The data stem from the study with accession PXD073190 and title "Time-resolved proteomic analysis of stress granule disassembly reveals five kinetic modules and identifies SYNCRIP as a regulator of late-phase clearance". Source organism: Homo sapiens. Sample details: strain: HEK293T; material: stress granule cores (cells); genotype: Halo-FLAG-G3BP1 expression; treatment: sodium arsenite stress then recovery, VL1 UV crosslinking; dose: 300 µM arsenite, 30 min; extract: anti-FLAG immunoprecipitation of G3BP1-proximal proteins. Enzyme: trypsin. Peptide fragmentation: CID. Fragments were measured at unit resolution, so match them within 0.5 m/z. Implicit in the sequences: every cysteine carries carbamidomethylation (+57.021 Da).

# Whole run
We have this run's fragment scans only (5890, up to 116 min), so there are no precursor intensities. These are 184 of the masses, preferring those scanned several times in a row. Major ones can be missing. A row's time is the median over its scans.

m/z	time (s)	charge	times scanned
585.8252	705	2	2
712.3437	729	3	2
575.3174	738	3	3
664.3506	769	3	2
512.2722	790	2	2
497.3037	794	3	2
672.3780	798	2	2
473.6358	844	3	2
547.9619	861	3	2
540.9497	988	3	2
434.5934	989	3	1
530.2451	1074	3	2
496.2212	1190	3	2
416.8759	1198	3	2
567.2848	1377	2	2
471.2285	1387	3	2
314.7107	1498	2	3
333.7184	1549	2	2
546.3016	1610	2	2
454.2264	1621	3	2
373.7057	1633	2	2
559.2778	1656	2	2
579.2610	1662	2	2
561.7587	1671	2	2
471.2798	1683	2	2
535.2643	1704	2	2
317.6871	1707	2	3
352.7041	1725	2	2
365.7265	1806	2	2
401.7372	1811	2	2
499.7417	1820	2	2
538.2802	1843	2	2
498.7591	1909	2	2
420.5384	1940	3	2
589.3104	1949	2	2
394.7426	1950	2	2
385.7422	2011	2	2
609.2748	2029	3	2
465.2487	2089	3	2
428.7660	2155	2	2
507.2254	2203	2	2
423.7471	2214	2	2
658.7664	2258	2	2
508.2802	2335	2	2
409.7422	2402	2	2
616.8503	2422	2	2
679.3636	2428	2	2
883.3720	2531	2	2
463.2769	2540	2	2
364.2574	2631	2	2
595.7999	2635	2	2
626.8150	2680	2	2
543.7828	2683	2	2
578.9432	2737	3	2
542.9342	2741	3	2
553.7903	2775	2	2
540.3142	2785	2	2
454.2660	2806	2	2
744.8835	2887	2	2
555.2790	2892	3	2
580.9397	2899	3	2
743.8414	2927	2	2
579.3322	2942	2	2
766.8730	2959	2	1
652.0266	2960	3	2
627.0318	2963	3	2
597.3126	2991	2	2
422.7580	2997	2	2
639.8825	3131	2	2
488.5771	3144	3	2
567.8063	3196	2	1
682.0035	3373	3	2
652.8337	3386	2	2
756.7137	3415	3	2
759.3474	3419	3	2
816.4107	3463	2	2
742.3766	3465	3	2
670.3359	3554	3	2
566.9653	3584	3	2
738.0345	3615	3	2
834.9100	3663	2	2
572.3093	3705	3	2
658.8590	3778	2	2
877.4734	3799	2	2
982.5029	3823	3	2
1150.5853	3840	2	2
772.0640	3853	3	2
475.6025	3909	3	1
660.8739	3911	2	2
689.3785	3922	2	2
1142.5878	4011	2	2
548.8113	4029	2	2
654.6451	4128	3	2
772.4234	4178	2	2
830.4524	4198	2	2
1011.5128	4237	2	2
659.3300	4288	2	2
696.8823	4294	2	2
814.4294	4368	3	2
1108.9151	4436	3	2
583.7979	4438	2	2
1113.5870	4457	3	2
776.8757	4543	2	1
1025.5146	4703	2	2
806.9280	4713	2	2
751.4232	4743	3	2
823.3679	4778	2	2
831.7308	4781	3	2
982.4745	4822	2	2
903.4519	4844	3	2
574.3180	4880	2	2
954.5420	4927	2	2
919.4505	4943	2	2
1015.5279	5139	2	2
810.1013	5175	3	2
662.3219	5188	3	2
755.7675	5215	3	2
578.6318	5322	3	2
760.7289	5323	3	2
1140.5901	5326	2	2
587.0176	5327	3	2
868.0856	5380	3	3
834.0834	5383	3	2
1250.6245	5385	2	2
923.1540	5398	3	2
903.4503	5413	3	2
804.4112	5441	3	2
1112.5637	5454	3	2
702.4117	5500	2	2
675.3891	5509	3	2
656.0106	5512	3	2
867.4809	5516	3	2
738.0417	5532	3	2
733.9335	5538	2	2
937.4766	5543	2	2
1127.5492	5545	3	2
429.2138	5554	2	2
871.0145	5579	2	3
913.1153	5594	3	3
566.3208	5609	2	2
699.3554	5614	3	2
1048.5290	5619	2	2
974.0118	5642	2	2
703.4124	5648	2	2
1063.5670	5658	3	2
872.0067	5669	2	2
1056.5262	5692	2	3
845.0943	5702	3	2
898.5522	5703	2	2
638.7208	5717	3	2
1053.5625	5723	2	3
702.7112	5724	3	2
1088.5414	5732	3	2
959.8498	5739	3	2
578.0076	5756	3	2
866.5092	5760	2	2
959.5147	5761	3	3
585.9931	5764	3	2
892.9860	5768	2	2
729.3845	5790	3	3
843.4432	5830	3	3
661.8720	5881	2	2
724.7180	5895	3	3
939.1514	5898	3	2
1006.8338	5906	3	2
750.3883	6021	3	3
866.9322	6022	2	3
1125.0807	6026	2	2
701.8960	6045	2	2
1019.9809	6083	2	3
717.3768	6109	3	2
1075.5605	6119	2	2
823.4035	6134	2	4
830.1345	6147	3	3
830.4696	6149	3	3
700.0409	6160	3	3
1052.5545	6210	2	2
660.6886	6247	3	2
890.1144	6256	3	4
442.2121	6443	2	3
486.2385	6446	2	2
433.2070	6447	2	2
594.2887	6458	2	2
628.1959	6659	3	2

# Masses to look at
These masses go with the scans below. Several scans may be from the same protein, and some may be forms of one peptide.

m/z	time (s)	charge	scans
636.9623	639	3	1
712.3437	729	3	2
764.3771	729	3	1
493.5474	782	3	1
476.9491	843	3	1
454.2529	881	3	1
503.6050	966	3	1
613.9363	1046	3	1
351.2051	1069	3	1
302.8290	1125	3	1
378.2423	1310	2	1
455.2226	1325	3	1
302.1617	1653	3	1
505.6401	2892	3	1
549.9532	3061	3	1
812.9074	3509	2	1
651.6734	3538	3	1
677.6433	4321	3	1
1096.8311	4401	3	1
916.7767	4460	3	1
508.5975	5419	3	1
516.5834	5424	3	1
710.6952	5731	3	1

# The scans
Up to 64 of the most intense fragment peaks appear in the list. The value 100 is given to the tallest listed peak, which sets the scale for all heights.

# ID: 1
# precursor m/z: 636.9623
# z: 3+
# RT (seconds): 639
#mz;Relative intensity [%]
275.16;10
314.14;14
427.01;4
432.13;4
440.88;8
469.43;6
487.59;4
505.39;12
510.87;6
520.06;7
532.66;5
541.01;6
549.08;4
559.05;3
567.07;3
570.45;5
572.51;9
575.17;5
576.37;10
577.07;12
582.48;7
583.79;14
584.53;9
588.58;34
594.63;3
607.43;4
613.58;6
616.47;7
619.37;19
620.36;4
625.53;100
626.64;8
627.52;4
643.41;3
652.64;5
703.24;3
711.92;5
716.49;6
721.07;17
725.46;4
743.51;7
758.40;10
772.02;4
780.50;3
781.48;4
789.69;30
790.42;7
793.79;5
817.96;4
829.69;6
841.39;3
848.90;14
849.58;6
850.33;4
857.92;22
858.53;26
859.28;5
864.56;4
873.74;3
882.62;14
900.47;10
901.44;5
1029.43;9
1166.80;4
Possible sequences:
1) GHHHHHHEAADSSHGKK	near certain, 99%
Labelled peaks: 275.16 y2 | 643.41 y6 | 758.40 y7 | 900.47 y9 | 1029.43 y10 | 583.79 y11++ | 857.92 y15++ | 572.51 y15+++ | 743.51 b6 | 440.88 b7++ | 505.39 b8++ | 576.37 b10++ | 817.96 b15++ | 588.58 b16+++ | 848.90 y15-H2O++ | 314.14 b3-H2O or y3-H2O | 721.07 y13++ or b13++ | 789.69 y14++ or b14++ | 901.44 y9 iso1

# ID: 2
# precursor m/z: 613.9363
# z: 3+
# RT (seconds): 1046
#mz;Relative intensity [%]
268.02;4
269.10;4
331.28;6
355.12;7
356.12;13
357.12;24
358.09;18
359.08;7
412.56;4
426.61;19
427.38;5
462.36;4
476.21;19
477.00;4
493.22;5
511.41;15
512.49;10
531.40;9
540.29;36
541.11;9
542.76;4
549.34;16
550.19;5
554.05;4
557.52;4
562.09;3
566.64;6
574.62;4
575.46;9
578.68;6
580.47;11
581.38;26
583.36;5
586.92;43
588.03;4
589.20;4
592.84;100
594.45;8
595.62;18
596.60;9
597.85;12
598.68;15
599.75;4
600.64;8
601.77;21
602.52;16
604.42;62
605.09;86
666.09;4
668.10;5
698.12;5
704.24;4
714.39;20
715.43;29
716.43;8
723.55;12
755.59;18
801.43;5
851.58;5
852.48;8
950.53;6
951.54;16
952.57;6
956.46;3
Possible sequences:
1) RM(+15.99)EEEQHHWDDRR	very likely, 90%
Labelled peaks: 331.28 y2 | 511.41 y7++ | 575.46 y8++ | 956.46 b7 | 755.59 b11++

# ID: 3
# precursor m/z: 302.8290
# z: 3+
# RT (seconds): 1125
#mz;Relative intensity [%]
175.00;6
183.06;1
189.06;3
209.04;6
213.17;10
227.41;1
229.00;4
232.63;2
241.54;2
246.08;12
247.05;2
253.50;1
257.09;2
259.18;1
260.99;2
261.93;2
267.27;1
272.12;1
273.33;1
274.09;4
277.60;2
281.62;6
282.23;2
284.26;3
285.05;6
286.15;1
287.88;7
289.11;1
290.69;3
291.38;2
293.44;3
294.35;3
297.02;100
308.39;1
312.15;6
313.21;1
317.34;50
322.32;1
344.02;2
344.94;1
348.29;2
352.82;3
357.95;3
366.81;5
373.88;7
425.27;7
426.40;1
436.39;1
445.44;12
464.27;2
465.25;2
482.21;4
Possible sequences:
1) CIAHLHR	near certain, 99%
Labelled peaks: 175.00 y1 | 312.15 y2 | 425.27 y3 | 213.17 y3++ | 281.62 y4++ | 317.34 y5++ | 274.09 b2 | 482.21 b4 | 241.54 b4++ | 246.08 a2 | 297.02 prec-H2O+++ | 426.40 y3 iso1

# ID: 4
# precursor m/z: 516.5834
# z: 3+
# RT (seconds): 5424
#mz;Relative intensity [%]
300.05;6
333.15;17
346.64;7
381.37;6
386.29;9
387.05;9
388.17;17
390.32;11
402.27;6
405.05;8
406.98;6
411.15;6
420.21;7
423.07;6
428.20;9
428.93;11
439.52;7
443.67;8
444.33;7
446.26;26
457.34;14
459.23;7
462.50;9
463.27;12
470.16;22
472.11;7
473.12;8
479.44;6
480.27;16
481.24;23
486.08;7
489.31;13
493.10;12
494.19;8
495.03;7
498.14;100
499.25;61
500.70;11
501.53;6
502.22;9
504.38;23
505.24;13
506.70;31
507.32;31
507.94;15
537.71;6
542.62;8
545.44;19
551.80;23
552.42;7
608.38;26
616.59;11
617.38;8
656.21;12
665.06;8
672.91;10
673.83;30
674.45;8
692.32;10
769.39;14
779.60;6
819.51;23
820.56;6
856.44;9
Possible sequences:
1) SNLMDAISFVLGEK plus an aluminium ion in place of three protons (+23.958 Da), site not determined	very likely, 90%
Labelled peaks: 333.15 y3 | 545.44 y5 | 779.60 y7 | 390.32 y7++ | 673.83 y12++ | 656.21 b6 | 769.39 b7 | 856.44 b8 | 428.93 b8++ | 502.22 b9++ | 428.20 b4-H2O or y4-H2O | 446.26 y4 or b4 | 551.80 y10++ or b10++ | 608.38 b11++ or y11-H2O++ | 692.32 y6 or b13-H2O++

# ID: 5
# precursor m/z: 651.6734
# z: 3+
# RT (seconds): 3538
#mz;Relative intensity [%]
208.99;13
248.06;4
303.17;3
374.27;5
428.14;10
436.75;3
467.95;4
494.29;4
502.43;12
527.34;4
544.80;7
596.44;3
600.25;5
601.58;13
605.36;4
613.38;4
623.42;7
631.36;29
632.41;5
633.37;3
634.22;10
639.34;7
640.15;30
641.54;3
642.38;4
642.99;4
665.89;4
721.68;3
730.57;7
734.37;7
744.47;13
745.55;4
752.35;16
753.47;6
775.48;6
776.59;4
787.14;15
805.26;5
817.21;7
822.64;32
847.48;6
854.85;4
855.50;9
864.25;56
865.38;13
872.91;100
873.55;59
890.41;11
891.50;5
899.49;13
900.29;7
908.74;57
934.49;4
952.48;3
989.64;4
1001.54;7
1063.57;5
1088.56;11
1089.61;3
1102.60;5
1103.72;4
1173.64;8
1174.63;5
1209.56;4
Possible sequences:
1) HATALEELSEQLEQAKR	near certain, 99%
Labelled peaks: 303.17 y2 | 374.27 y3 | 502.43 y4 | 631.36 y5 | 744.47 y6 | 436.75 y7++ | 1001.54 y8 | 1088.56 y9 | 544.80 y9++ | 601.58 y10++ | 665.89 y11++ | 730.57 y12++ | 787.14 y13++ | 822.64 y14++ | 872.91 y15++ | 908.74 y16++ | 208.99 b2 | 494.29 b5 | 623.42 b6 | 752.35 b7 | 952.48 b9 | 1209.56 b11 | 890.41 b16++ | 613.38 y5-H2O | 855.50 y7-NH3 | 899.49 y16-H2O++ | 734.37 b7-H2O | 847.48 b8-H2O | 934.49 b9-H2O | 632.41 y5 iso1 | 745.55 y6 iso1 | 753.47 b7 iso1 | 1089.61 y9 iso1

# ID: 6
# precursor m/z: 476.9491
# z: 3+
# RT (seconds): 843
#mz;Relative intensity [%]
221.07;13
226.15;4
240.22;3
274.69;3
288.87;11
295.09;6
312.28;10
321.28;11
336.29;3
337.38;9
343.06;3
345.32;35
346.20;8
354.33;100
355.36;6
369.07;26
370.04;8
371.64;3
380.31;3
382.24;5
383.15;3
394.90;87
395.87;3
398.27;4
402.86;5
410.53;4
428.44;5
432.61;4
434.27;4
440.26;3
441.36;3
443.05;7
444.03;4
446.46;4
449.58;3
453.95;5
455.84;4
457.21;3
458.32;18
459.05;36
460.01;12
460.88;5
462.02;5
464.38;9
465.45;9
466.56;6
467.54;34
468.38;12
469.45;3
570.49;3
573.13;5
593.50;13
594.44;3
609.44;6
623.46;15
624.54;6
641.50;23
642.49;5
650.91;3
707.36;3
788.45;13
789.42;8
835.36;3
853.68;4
Possible sequences:
1) RKPPPPDPATKPK	near certain, 99%
Labelled peaks: 641.50 y6 | 321.28 y6++ | 382.24 b3 | 288.87 b5++ | 337.38 b6++ | 788.45 b7 | 394.90 b7++ | 593.50 b11++ | 354.33 a3 or y3-H2O | 642.49 y6 iso1 | 789.42 b7 iso1

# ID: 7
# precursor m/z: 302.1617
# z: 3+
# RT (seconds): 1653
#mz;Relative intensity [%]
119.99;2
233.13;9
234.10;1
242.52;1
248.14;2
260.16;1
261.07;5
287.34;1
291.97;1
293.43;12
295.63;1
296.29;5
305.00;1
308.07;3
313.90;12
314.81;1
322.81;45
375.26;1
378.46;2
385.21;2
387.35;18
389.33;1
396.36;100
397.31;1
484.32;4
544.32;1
Possible sequences:
1) LFCVHTK	near certain, 99%
Labelled peaks: 248.14 y2 | 484.32 y4 | 322.81 y5++ | 396.36 y6++ | 261.07 b2 | 313.90 y5-H2O++ | 387.35 y6-H2O++ | 233.13 a2 | 296.29 prec-H2O+++

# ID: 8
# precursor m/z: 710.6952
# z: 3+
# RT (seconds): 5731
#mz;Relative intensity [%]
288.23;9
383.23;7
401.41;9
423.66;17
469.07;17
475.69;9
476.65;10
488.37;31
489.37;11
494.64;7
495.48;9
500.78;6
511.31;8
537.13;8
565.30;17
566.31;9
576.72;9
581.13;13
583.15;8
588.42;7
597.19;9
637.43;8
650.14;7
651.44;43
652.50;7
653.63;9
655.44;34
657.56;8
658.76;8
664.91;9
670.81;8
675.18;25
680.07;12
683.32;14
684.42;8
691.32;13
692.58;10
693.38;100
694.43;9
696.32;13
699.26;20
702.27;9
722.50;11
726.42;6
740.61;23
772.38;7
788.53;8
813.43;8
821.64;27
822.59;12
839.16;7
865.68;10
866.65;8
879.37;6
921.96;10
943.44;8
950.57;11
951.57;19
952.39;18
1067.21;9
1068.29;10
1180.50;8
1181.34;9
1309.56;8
Possible sequences: not identified

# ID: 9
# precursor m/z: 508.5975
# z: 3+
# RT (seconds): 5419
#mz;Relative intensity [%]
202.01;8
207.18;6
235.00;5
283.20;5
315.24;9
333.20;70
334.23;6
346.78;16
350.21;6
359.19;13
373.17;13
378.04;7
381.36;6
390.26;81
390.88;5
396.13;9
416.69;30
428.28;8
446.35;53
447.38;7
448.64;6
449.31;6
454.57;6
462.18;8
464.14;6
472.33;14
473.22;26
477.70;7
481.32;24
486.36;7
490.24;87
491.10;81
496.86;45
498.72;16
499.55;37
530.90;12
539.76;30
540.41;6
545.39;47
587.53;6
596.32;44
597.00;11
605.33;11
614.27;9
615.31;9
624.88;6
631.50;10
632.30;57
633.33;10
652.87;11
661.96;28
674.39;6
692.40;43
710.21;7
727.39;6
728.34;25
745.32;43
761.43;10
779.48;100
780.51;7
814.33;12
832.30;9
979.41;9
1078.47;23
Against scan 4, the neutral mass is about 23.96 Da lighter. Recurring here: that scan's y3, y5, y7 and y7++. Moved by the same mass, divided by the ion's charge: that scan's b6 to 632.30, b7 to 745.32, b8 to 832.30, b8++ to 416.69, b9++ to 490.24.
Possible sequences:
1) SNLMDAISFVLGEK	near certain, 99%
Labelled peaks: 333.20 y3 | 446.35 y4 | 545.39 y5 | 692.40 y6 | 346.78 y6++ | 779.48 y7 | 390.26 y7++ | 605.33 y11++ | 661.96 y12++ | 202.01 b2 | 315.24 b3 | 632.30 b6 | 745.32 b7 | 373.17 b7++ | 832.30 b8 | 416.69 b8++ | 979.41 b9 | 490.24 b9++ | 596.32 b11++ | 624.88 b12++ | 674.39 y6-H2O | 761.43 y7-H2O | 381.36 y7-H2O++ | 652.87 y12-H2O++ | 614.27 b6-H2O | 727.39 b7-H2O | 728.34 b7-NH3 | 481.32 b9-H2O++ | 530.90 b10-H2O++ or y10-H2O++ | 539.76 b10++ or y10++ | 1078.47 b10 or y10 | 447.38 y4 iso1 | 633.33 b6 iso1 | 780.51 y7 iso1

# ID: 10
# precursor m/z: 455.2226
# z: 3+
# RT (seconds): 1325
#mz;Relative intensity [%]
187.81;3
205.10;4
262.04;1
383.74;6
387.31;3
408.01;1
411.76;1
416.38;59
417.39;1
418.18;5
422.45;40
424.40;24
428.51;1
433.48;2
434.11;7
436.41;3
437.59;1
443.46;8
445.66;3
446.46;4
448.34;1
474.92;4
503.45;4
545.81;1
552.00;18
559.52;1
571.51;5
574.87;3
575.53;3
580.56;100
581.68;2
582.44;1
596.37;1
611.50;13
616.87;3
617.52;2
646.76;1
Possible sequences:
1) ATEGGGKEMNEIK	very likely, 90%
Labelled peaks: 446.46 y7++ | 474.92 y8++ | 416.38 b5 | 422.45 b9-H2O++ | 417.39 b5 iso1

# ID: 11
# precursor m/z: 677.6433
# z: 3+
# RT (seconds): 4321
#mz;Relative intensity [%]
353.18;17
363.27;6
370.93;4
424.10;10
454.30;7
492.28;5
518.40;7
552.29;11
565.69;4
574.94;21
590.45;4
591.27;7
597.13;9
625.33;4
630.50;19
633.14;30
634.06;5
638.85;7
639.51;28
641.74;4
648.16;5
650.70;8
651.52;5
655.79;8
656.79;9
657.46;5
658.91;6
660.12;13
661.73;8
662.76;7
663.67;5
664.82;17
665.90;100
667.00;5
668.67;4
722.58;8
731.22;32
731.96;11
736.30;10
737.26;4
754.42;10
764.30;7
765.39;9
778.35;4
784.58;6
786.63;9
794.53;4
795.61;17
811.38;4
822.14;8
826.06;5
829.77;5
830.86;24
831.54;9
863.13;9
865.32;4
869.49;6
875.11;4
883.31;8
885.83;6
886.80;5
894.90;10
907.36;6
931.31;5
Possible sequences: no reliable match

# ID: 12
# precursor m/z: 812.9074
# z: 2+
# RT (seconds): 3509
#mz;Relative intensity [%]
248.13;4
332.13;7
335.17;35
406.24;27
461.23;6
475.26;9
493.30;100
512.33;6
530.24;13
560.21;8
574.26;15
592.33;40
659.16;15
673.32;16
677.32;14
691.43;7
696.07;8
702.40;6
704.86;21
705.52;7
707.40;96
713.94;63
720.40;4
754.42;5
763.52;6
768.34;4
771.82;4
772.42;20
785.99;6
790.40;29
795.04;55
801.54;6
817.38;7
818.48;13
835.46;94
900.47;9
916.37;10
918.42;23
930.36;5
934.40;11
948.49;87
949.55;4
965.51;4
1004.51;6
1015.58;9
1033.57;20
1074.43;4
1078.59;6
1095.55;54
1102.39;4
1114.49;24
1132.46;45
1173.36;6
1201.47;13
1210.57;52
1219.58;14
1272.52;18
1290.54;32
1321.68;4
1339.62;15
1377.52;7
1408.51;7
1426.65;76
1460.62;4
Possible sequences:
1) VVSEDFLQDVSASTK	near certain, 99%
Labelled peaks: 248.13 y2 | 335.17 y3 | 406.24 y4 | 493.30 y5 | 592.33 y6 | 707.40 y7 | 835.46 y8 | 948.49 y9 | 1095.55 y10 | 1210.57 y11 | 1339.62 y12 | 1426.65 y13 | 713.94 y13++ | 763.52 y14++ | 530.24 b5 | 677.32 b6 | 790.40 b7 | 918.42 b8 | 1033.57 b9 | 1132.46 b10 | 1219.58 b11 | 1290.54 b12 | 1377.52 b13 | 574.26 y6-H2O | 817.38 y8-H2O | 1078.59 y10-NH3 | 1321.68 y12-H2O | 704.86 y13-H2O++ | 754.42 y14-H2O++ | 512.33 b5-H2O | 659.16 b6-H2O | 772.42 b7-H2O | 900.47 b8-H2O | 1015.58 b9-H2O | 1114.49 b10-H2O | 1201.47 b11-H2O | 1272.52 b12-H2O | 1460.62 b14-H2O | 949.55 y9 iso1

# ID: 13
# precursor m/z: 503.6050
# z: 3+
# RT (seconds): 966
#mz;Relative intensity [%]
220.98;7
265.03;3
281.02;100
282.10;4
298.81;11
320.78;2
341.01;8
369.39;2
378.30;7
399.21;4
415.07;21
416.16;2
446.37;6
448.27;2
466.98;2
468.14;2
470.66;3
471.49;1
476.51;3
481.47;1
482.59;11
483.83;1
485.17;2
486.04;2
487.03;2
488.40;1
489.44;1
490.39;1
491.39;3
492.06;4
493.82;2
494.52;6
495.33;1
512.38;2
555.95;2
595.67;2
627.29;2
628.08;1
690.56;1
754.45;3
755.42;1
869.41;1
Possible sequences:
1) LK(+14.02)HM(+15.99)VDDKIHSR	long shot, 35%
Labelled peaks: 399.21 y3 | 627.29 y10++ | 754.45 b6

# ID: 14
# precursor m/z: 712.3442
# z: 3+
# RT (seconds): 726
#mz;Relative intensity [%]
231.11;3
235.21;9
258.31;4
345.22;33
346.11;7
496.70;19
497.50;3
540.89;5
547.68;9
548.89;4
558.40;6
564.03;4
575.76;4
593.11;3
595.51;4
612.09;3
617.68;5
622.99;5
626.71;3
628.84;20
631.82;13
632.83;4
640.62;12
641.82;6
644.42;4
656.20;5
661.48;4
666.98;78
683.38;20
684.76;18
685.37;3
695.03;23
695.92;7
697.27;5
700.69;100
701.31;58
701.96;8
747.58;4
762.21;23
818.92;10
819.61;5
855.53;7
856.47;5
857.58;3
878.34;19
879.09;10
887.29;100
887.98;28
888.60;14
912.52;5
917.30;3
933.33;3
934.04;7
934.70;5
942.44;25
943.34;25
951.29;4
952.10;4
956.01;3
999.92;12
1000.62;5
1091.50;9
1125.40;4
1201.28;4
Possible sequences:
1) HPQHLHQQHHGDAAQHTR	near certain, 99%
Labelled peaks: 683.38 y6 | 855.53 y8 | 496.70 y9++ | 887.29 y15++ | 999.92 y17++ | 666.98 y17+++ | 235.21 b2 | 878.34 b7 | 640.62 b10++ | 345.22 b3-H2O | 631.82 b10-H2O++ | 684.76 y12-H2O++ or y12-NH3++ | 762.21 y13++ or b13++ | 942.44 y16-NH3++ or y16-H2O++ | 856.47 y8 iso1

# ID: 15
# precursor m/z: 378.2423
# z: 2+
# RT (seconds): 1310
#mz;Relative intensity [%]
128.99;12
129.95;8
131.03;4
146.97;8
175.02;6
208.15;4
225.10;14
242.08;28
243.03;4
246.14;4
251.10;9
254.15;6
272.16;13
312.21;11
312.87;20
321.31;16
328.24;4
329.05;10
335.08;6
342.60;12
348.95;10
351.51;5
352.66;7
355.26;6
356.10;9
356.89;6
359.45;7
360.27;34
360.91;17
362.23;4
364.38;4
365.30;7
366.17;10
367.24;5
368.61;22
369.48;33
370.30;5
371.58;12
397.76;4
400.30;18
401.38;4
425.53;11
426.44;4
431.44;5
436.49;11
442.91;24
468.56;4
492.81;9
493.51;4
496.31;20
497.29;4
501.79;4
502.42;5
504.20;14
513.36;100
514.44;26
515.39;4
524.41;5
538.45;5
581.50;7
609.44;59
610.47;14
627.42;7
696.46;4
Possible sequences:
1) KNVPGLK	very likely, 85%
2) KPGNVLK	long shot, 5%
Another sequence also explains some of the peaks.
Labelled peaks under the best match: 146.97 y1 | 513.36 y5 | 627.42 y6 | 496.31 b5 | 609.44 b6 | 225.10 b2-H2O | 369.48 prec-H2O++ | 497.29 b5 iso1 | 514.44 y5 iso1 | 610.47 b6 iso1

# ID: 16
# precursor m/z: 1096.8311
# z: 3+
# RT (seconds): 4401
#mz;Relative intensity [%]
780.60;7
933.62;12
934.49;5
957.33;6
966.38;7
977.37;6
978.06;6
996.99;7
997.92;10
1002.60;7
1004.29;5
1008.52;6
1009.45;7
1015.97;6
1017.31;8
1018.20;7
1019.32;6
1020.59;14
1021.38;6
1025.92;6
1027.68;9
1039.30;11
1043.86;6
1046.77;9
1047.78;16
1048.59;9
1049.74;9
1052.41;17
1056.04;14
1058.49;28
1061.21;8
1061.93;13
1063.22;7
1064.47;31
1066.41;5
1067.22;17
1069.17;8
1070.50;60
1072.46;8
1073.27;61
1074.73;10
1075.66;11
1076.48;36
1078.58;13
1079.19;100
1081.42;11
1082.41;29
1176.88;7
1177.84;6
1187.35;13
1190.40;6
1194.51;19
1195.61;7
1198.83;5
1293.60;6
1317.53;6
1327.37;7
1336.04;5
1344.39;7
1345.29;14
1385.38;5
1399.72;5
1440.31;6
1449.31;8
Possible sequences: no reliable match

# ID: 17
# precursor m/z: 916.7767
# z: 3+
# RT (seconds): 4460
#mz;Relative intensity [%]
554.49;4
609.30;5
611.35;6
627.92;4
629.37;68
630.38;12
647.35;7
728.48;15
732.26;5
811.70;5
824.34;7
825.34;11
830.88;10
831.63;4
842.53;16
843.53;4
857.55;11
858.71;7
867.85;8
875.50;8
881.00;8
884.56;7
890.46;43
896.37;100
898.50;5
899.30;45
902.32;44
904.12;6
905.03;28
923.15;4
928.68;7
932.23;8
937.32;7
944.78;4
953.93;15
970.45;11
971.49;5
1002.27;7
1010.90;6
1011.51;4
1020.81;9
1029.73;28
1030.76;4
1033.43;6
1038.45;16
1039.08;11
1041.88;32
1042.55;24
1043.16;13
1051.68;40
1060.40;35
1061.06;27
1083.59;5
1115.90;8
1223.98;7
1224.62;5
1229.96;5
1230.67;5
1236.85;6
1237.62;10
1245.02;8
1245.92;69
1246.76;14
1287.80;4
Possible sequences:
1) EKPYFPIPEEYTFIQNVPLEDR with an aluminium ion in place of three protons (+23.958 Da) (unlocalised)	very likely, 90%
Labelled peaks: 629.37 y5 | 728.48 y6 | 842.53 y7 | 970.45 y8 | 1083.59 y9 | 1230.67 y10 | 1042.55 y17++ | 1245.92 y20++ | 875.50 b7 | 953.93 b15++ | 1060.40 b17++ | 1287.80 b21++ | 611.35 y5-H2O | 647.35 b5-H2O | 857.55 b7-H2O | 1051.68 b17-H2O++ | 630.38 y5 iso1 | 843.53 y7 iso1 | 858.71 b7-H2O iso1 | 971.49 y8 iso1

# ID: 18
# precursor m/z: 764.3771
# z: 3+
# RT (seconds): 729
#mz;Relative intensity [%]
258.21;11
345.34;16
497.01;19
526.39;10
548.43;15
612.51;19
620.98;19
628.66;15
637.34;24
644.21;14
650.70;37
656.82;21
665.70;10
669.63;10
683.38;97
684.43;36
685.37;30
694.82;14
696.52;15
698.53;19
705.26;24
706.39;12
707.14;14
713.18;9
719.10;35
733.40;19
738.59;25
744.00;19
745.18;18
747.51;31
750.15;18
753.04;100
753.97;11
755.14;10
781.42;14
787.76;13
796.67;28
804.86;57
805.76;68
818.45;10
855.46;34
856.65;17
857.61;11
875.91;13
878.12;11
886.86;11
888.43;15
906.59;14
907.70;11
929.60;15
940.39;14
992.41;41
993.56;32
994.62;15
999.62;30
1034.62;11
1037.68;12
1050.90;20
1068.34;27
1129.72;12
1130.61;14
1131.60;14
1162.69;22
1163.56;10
Against scan 14, the neutral mass is about 156.10 Da heavier. Recurring here: that scan's y6, y8, y9++, y15++ and y17++. Shifted by that mass, divided by the ion's charge: scan 14's b7 to 1034.62 (b8 here), b10++ to 719.10 (b11++ here).
Possible sequences:
1) RHPQHLHQQHHGDAAQHTR	near certain, 99%
Labelled peaks: 612.51 y5 | 683.38 y6 | 855.46 y8 | 992.41 y9 | 497.01 y9++ | 1129.72 y10 | 818.45 y14++ | 886.86 y15++ | 999.62 y17++ | 1068.34 y18++ | 906.59 b7 | 1034.62 b8 | 1162.69 b9 | 650.70 b10++ | 719.10 b11++ | 747.51 b12++ | 804.86 b13++ | 875.91 b15++ | 940.39 b16++ | 258.21 y2-H2O | 781.42 y7-NH3 | 888.43 b7-H2O | 738.59 b12-H2O++ | 684.43 y6 iso1 | 856.65 y8 iso1 | 993.56 y9 iso1 | 1163.56 b9 iso1

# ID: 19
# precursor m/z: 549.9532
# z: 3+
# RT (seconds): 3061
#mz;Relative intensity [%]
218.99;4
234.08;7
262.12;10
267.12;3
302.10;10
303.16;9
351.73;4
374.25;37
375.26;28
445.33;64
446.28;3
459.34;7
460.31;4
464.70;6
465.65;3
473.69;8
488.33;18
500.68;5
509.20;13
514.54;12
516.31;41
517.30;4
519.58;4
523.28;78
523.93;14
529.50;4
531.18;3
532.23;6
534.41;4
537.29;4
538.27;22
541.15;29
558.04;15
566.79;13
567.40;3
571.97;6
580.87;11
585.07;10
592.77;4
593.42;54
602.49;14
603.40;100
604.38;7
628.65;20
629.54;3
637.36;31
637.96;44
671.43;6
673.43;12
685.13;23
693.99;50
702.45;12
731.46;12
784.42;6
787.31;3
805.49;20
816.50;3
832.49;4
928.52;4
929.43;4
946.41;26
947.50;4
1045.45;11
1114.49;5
Possible sequences:
1) NFILDQTNVSAAAQR	near certain, 99%
Labelled peaks: 374.25 y3 | 445.33 y4 | 516.31 y5 | 702.45 y7 | 351.73 y7++ | 816.50 y8 | 459.34 y9++ | 580.87 y11++ | 637.36 y12++ | 693.99 y13++ | 262.12 b2 | 488.33 b4 | 731.46 b6 | 832.49 b7 | 946.41 b8 | 473.69 b8++ | 566.79 b10++ | 602.49 b11++ | 673.43 b13++ | 571.97 y11-H2O++ | 685.13 y13-H2O++ | 928.52 b8-H2O | 558.04 b10-H2O++ | 593.42 b11-H2O++ | 514.54 b9-H2O++ or y10-H2O++ | 523.28 b9++ or y10++ | 603.40 y6 or b5 | 1045.45 y10 or b9 | 446.28 y4 iso1 | 517.30 y5 iso1 | 947.50 b8 iso1

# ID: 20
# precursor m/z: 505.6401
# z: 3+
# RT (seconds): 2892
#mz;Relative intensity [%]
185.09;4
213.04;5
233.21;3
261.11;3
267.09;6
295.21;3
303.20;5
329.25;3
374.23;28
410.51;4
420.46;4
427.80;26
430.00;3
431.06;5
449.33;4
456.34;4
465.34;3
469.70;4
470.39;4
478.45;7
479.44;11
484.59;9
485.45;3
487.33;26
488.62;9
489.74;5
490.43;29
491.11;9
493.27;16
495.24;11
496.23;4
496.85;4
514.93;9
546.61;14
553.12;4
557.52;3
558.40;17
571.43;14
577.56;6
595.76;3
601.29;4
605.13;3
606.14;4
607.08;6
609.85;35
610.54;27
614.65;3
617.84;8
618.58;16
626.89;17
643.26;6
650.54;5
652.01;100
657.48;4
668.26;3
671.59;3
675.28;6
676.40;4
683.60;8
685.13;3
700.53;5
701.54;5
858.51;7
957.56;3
Possible sequences:
1) IVGSKPLYVALAQR	very likely, 90%
Labelled peaks: 303.20 y2 | 374.23 y3 | 487.33 y4 | 558.40 y5 | 657.48 y6 | 652.01 y12++ | 213.04 b2 | 858.51 b8 | 957.56 b9 | 479.44 b9++ | 514.93 b10++ | 571.43 b11++ | 607.08 b12++ | 185.09 a2

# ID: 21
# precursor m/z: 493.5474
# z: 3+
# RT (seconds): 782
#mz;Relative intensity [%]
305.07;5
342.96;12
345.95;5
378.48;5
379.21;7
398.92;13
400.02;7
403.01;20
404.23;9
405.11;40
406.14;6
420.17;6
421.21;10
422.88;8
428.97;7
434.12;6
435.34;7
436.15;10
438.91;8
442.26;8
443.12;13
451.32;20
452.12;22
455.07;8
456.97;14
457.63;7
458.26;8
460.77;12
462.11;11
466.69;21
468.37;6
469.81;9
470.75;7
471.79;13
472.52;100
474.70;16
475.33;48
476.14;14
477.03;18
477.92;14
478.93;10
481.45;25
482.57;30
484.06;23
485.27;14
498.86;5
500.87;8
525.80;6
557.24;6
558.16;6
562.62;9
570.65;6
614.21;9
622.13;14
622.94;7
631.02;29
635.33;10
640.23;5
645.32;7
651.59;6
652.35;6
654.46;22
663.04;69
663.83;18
Possible sequences:
1) GPPNHHM(+15.99)GPM(+15.99)SER	near certain, 98%
Labelled peaks: 635.33 y5 | 614.21 y10++ | 663.04 y11++ | 640.23 b6 | 422.88 b8++

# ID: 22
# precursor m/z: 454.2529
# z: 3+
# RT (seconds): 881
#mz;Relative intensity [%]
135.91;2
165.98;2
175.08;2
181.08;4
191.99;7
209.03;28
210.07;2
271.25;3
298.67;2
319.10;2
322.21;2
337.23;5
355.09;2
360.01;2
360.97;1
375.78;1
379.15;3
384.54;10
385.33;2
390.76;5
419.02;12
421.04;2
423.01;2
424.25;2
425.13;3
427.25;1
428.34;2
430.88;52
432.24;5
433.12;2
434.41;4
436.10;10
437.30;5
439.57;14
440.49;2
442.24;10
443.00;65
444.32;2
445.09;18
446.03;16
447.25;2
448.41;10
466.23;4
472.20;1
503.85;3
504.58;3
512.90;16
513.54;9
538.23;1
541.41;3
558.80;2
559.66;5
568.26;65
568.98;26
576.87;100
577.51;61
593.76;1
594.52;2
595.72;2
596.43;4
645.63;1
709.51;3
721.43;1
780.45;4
Possible sequences:
1) AHQEKPERPLR	near certain, 99%
Labelled peaks: 175.08 y1 | 541.41 y4 | 384.54 y6++ | 512.90 y8++ | 576.87 y9++ | 430.88 y10+++ | 209.03 b2 | 466.23 b4 | 181.08 a2 | 439.57 y7-H2O++ or y7-NH3++

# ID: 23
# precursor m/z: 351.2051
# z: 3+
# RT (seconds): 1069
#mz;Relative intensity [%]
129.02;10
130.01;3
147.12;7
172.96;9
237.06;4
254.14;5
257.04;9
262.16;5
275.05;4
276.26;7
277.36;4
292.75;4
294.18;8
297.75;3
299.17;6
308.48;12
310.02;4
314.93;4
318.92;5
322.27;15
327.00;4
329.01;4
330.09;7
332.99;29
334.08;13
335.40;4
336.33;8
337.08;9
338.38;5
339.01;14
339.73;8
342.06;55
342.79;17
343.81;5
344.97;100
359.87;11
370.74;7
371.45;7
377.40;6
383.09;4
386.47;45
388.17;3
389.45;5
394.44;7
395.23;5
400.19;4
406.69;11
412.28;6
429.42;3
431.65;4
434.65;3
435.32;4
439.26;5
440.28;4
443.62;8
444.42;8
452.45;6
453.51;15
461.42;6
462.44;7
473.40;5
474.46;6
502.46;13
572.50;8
Possible sequences:
1) RHQELLQK	very likely, 90%
Labelled peaks: 147.12 y1 | 388.17 y3 | 294.18 b2 | 332.99 b5++ | 453.51 b7++ | 129.02 a1 or y1-H2O

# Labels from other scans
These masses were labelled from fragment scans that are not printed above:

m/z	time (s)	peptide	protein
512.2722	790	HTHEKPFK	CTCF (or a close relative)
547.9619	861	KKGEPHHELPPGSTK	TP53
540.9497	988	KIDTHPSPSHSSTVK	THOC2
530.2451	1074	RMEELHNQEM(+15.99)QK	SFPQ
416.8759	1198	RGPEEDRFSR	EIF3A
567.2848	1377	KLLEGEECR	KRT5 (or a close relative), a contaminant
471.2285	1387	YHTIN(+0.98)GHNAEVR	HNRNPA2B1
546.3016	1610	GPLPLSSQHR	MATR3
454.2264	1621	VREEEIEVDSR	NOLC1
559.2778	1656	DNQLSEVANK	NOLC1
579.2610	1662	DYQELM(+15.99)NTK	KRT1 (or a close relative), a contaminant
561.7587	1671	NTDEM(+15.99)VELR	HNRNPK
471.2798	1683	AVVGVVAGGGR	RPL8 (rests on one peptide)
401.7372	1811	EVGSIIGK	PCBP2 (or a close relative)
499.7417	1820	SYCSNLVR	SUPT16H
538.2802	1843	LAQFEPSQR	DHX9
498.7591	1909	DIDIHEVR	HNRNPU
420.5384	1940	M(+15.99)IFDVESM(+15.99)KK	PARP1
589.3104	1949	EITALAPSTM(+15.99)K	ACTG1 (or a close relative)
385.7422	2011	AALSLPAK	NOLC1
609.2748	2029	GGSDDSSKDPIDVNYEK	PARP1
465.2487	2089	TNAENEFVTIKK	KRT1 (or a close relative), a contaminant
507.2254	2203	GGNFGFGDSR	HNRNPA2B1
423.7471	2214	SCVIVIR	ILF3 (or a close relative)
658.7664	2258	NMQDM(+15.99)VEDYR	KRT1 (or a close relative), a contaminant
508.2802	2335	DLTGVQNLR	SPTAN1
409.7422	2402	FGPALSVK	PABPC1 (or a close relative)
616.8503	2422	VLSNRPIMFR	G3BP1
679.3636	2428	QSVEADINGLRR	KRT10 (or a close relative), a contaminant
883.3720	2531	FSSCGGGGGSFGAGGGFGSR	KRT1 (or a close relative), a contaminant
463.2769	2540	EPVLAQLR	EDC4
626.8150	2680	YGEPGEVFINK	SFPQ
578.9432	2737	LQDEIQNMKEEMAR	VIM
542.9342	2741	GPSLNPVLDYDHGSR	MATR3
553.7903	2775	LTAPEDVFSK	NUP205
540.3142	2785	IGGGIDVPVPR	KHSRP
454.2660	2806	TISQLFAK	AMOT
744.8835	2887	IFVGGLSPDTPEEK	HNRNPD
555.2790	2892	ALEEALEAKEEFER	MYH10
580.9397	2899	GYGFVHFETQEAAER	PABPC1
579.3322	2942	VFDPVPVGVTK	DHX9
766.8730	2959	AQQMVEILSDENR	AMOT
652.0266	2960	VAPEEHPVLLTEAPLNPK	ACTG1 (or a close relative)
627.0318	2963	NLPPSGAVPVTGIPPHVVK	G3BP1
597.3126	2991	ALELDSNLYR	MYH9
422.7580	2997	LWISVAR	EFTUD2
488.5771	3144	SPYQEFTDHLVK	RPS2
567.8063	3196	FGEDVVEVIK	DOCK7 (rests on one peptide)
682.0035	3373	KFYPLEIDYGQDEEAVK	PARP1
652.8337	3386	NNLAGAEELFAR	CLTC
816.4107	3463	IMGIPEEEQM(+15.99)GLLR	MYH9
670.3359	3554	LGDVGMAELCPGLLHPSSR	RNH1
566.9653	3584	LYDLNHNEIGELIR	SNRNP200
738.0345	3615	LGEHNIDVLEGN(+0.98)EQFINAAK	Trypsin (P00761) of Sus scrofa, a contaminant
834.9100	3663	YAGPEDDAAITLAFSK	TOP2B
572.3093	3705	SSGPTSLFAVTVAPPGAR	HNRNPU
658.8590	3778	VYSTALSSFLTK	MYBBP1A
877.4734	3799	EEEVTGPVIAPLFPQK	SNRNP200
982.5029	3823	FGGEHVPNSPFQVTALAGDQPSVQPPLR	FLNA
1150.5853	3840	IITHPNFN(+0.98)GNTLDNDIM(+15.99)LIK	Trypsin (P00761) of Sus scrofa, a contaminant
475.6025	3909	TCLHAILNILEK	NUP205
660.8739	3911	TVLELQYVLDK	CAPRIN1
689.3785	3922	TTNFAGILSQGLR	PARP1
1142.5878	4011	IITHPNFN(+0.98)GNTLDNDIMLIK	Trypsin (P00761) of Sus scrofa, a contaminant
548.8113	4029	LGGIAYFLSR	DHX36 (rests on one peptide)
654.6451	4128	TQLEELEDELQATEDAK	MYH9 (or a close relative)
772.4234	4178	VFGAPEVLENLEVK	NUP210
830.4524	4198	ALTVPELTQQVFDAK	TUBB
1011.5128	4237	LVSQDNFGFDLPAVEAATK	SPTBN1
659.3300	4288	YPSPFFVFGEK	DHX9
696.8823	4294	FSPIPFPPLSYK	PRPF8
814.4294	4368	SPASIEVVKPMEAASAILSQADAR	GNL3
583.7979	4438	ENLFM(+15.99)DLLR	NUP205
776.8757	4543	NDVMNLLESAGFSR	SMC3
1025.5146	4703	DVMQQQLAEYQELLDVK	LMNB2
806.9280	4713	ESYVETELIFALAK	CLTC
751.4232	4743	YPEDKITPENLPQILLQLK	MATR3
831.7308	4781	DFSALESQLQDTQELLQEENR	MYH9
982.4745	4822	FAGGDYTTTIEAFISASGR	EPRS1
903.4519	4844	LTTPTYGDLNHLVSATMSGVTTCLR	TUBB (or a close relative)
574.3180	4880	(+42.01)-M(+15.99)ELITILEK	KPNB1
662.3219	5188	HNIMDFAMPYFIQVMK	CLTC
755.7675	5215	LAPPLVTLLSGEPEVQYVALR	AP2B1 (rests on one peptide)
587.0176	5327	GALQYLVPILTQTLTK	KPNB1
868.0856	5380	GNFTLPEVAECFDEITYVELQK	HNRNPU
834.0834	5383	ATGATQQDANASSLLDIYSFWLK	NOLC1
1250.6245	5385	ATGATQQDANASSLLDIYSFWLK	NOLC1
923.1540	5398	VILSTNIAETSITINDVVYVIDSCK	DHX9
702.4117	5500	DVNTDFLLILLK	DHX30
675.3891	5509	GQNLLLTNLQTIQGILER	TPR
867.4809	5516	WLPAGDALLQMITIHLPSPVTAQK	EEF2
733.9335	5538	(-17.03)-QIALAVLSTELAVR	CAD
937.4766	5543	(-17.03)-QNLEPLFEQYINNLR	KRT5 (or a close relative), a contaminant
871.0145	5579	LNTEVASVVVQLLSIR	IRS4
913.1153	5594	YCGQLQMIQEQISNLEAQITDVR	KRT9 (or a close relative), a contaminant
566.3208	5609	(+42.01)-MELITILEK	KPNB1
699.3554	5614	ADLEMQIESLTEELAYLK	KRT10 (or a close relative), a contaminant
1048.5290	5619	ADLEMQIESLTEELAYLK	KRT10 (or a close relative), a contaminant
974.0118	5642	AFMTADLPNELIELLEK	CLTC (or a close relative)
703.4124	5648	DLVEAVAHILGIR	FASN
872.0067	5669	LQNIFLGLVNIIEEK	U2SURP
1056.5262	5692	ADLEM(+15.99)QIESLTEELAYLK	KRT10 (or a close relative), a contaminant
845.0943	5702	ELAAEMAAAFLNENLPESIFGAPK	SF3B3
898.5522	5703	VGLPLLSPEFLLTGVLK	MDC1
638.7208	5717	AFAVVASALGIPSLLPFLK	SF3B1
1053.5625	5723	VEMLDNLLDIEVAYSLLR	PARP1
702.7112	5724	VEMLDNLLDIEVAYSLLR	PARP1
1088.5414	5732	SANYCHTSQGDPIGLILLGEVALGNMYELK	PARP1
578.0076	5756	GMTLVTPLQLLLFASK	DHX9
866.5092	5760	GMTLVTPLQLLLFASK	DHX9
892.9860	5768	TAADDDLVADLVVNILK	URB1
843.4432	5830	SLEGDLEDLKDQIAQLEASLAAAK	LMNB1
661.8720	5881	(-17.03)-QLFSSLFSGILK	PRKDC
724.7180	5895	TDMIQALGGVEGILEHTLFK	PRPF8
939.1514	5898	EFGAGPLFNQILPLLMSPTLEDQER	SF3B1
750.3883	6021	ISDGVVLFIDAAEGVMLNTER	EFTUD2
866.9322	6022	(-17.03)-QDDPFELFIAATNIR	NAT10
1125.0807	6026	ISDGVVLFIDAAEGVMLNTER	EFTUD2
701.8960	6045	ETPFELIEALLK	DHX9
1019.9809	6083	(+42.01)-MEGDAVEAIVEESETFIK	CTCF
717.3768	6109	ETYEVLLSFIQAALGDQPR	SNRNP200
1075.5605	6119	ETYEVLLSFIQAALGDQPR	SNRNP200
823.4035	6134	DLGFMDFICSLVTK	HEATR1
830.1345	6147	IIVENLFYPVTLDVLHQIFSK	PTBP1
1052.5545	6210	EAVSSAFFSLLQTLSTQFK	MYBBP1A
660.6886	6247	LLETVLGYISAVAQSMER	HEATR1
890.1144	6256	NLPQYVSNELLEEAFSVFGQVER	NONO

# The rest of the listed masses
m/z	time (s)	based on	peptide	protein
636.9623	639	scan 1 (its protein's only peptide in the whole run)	GHHHHHHEAADSSHGKK	RBM15B (rests on one peptide)
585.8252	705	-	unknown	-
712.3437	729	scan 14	HPQHLHQQHHGDAAQHTR	BIRC6
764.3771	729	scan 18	RHPQHLHQQHHGDAAQHTR	BIRC6
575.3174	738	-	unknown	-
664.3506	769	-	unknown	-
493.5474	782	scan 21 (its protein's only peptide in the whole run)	GPPNHHM(+15.99)GPM(+15.99)SER	WDR33 (rests on one peptide)
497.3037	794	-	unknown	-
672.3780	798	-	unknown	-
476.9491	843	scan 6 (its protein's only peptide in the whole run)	RKPPPPDPATKPK	SCARF2 (rests on one peptide)
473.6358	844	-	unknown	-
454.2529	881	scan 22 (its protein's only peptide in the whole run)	AHQEKPERPLR	RADX (rests on one peptide)
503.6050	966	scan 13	LK(+14.02)HM(+15.99)VDDKIHSR (only a guess)	POLR2B, if the peptide is right
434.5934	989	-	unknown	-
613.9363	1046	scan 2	RM(+15.99)EEEQHHWDDRR	ZFR
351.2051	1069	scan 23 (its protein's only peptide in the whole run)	RHQELLQK	INCENP (rests on one peptide)
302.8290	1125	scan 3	CIAHLHR	SLTM
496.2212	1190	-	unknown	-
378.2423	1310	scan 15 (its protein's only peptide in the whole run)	KNVPGLK	USP45 (rests on one peptide)
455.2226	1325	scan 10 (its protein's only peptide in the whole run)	ATEGGGKEMNEIK	WDR20 (rests on one peptide)
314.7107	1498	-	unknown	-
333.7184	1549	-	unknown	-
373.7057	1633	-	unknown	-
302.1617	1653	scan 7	LFCVHTK	EDC4
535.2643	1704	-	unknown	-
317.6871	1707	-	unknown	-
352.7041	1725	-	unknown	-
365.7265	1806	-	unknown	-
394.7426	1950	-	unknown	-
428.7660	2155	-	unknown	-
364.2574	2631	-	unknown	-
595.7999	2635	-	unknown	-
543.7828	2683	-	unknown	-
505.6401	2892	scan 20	IVGSKPLYVALAQR	-
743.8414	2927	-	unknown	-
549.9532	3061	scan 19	NFILDQTNVSAAAQR	HNRNPU
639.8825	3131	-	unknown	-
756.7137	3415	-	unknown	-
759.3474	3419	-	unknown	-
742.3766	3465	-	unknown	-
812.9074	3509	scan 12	VVSEDFLQDVSASTK	PARP1
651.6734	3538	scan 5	HATALEELSEQLEQAKR	MYH10
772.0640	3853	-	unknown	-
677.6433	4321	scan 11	unknown	-
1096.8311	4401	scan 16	unknown	-
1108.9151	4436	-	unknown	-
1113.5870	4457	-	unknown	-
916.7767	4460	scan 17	EKPYFPIPEEYTFIQNVPLEDR and an aluminium ion in place of three protons (+23.958 Da), position not fixed by the fragments	HNRNPU
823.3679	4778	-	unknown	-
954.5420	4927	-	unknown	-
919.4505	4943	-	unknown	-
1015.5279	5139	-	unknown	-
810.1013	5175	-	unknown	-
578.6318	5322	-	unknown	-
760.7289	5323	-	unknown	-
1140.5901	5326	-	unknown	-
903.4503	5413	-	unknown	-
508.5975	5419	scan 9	SNLMDAISFVLGEK	SMC1A
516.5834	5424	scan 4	SNLMDAISFVLGEK, carrying an aluminium ion in place of three protons (+23.958 Da) at an undetermined site	SMC1A
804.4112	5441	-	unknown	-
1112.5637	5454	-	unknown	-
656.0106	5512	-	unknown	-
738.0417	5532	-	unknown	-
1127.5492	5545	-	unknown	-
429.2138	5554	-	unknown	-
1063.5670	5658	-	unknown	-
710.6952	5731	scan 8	unknown	-
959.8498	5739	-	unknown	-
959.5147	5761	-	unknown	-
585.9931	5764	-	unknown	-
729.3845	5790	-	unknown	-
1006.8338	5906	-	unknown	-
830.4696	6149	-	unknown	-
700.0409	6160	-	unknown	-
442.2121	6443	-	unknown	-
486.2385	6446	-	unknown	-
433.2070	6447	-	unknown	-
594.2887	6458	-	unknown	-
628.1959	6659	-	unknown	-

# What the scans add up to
- Scans 14 and 18: 2 peptides of Dual E2 ubiquitin-conjugating enzyme/E3 ubiquitin-protein ligase BIRC6 (BIRC6, Q9NR09). These scans cover residues 1057-1075 of its 4857 residues.
- Scans 17 and 19: 2 peptides of Heterogeneous nuclear ribonucleoprotein U (HNRNPU, Q00839). These scans cover residues 463-484 and 576-590 of its 825 residues.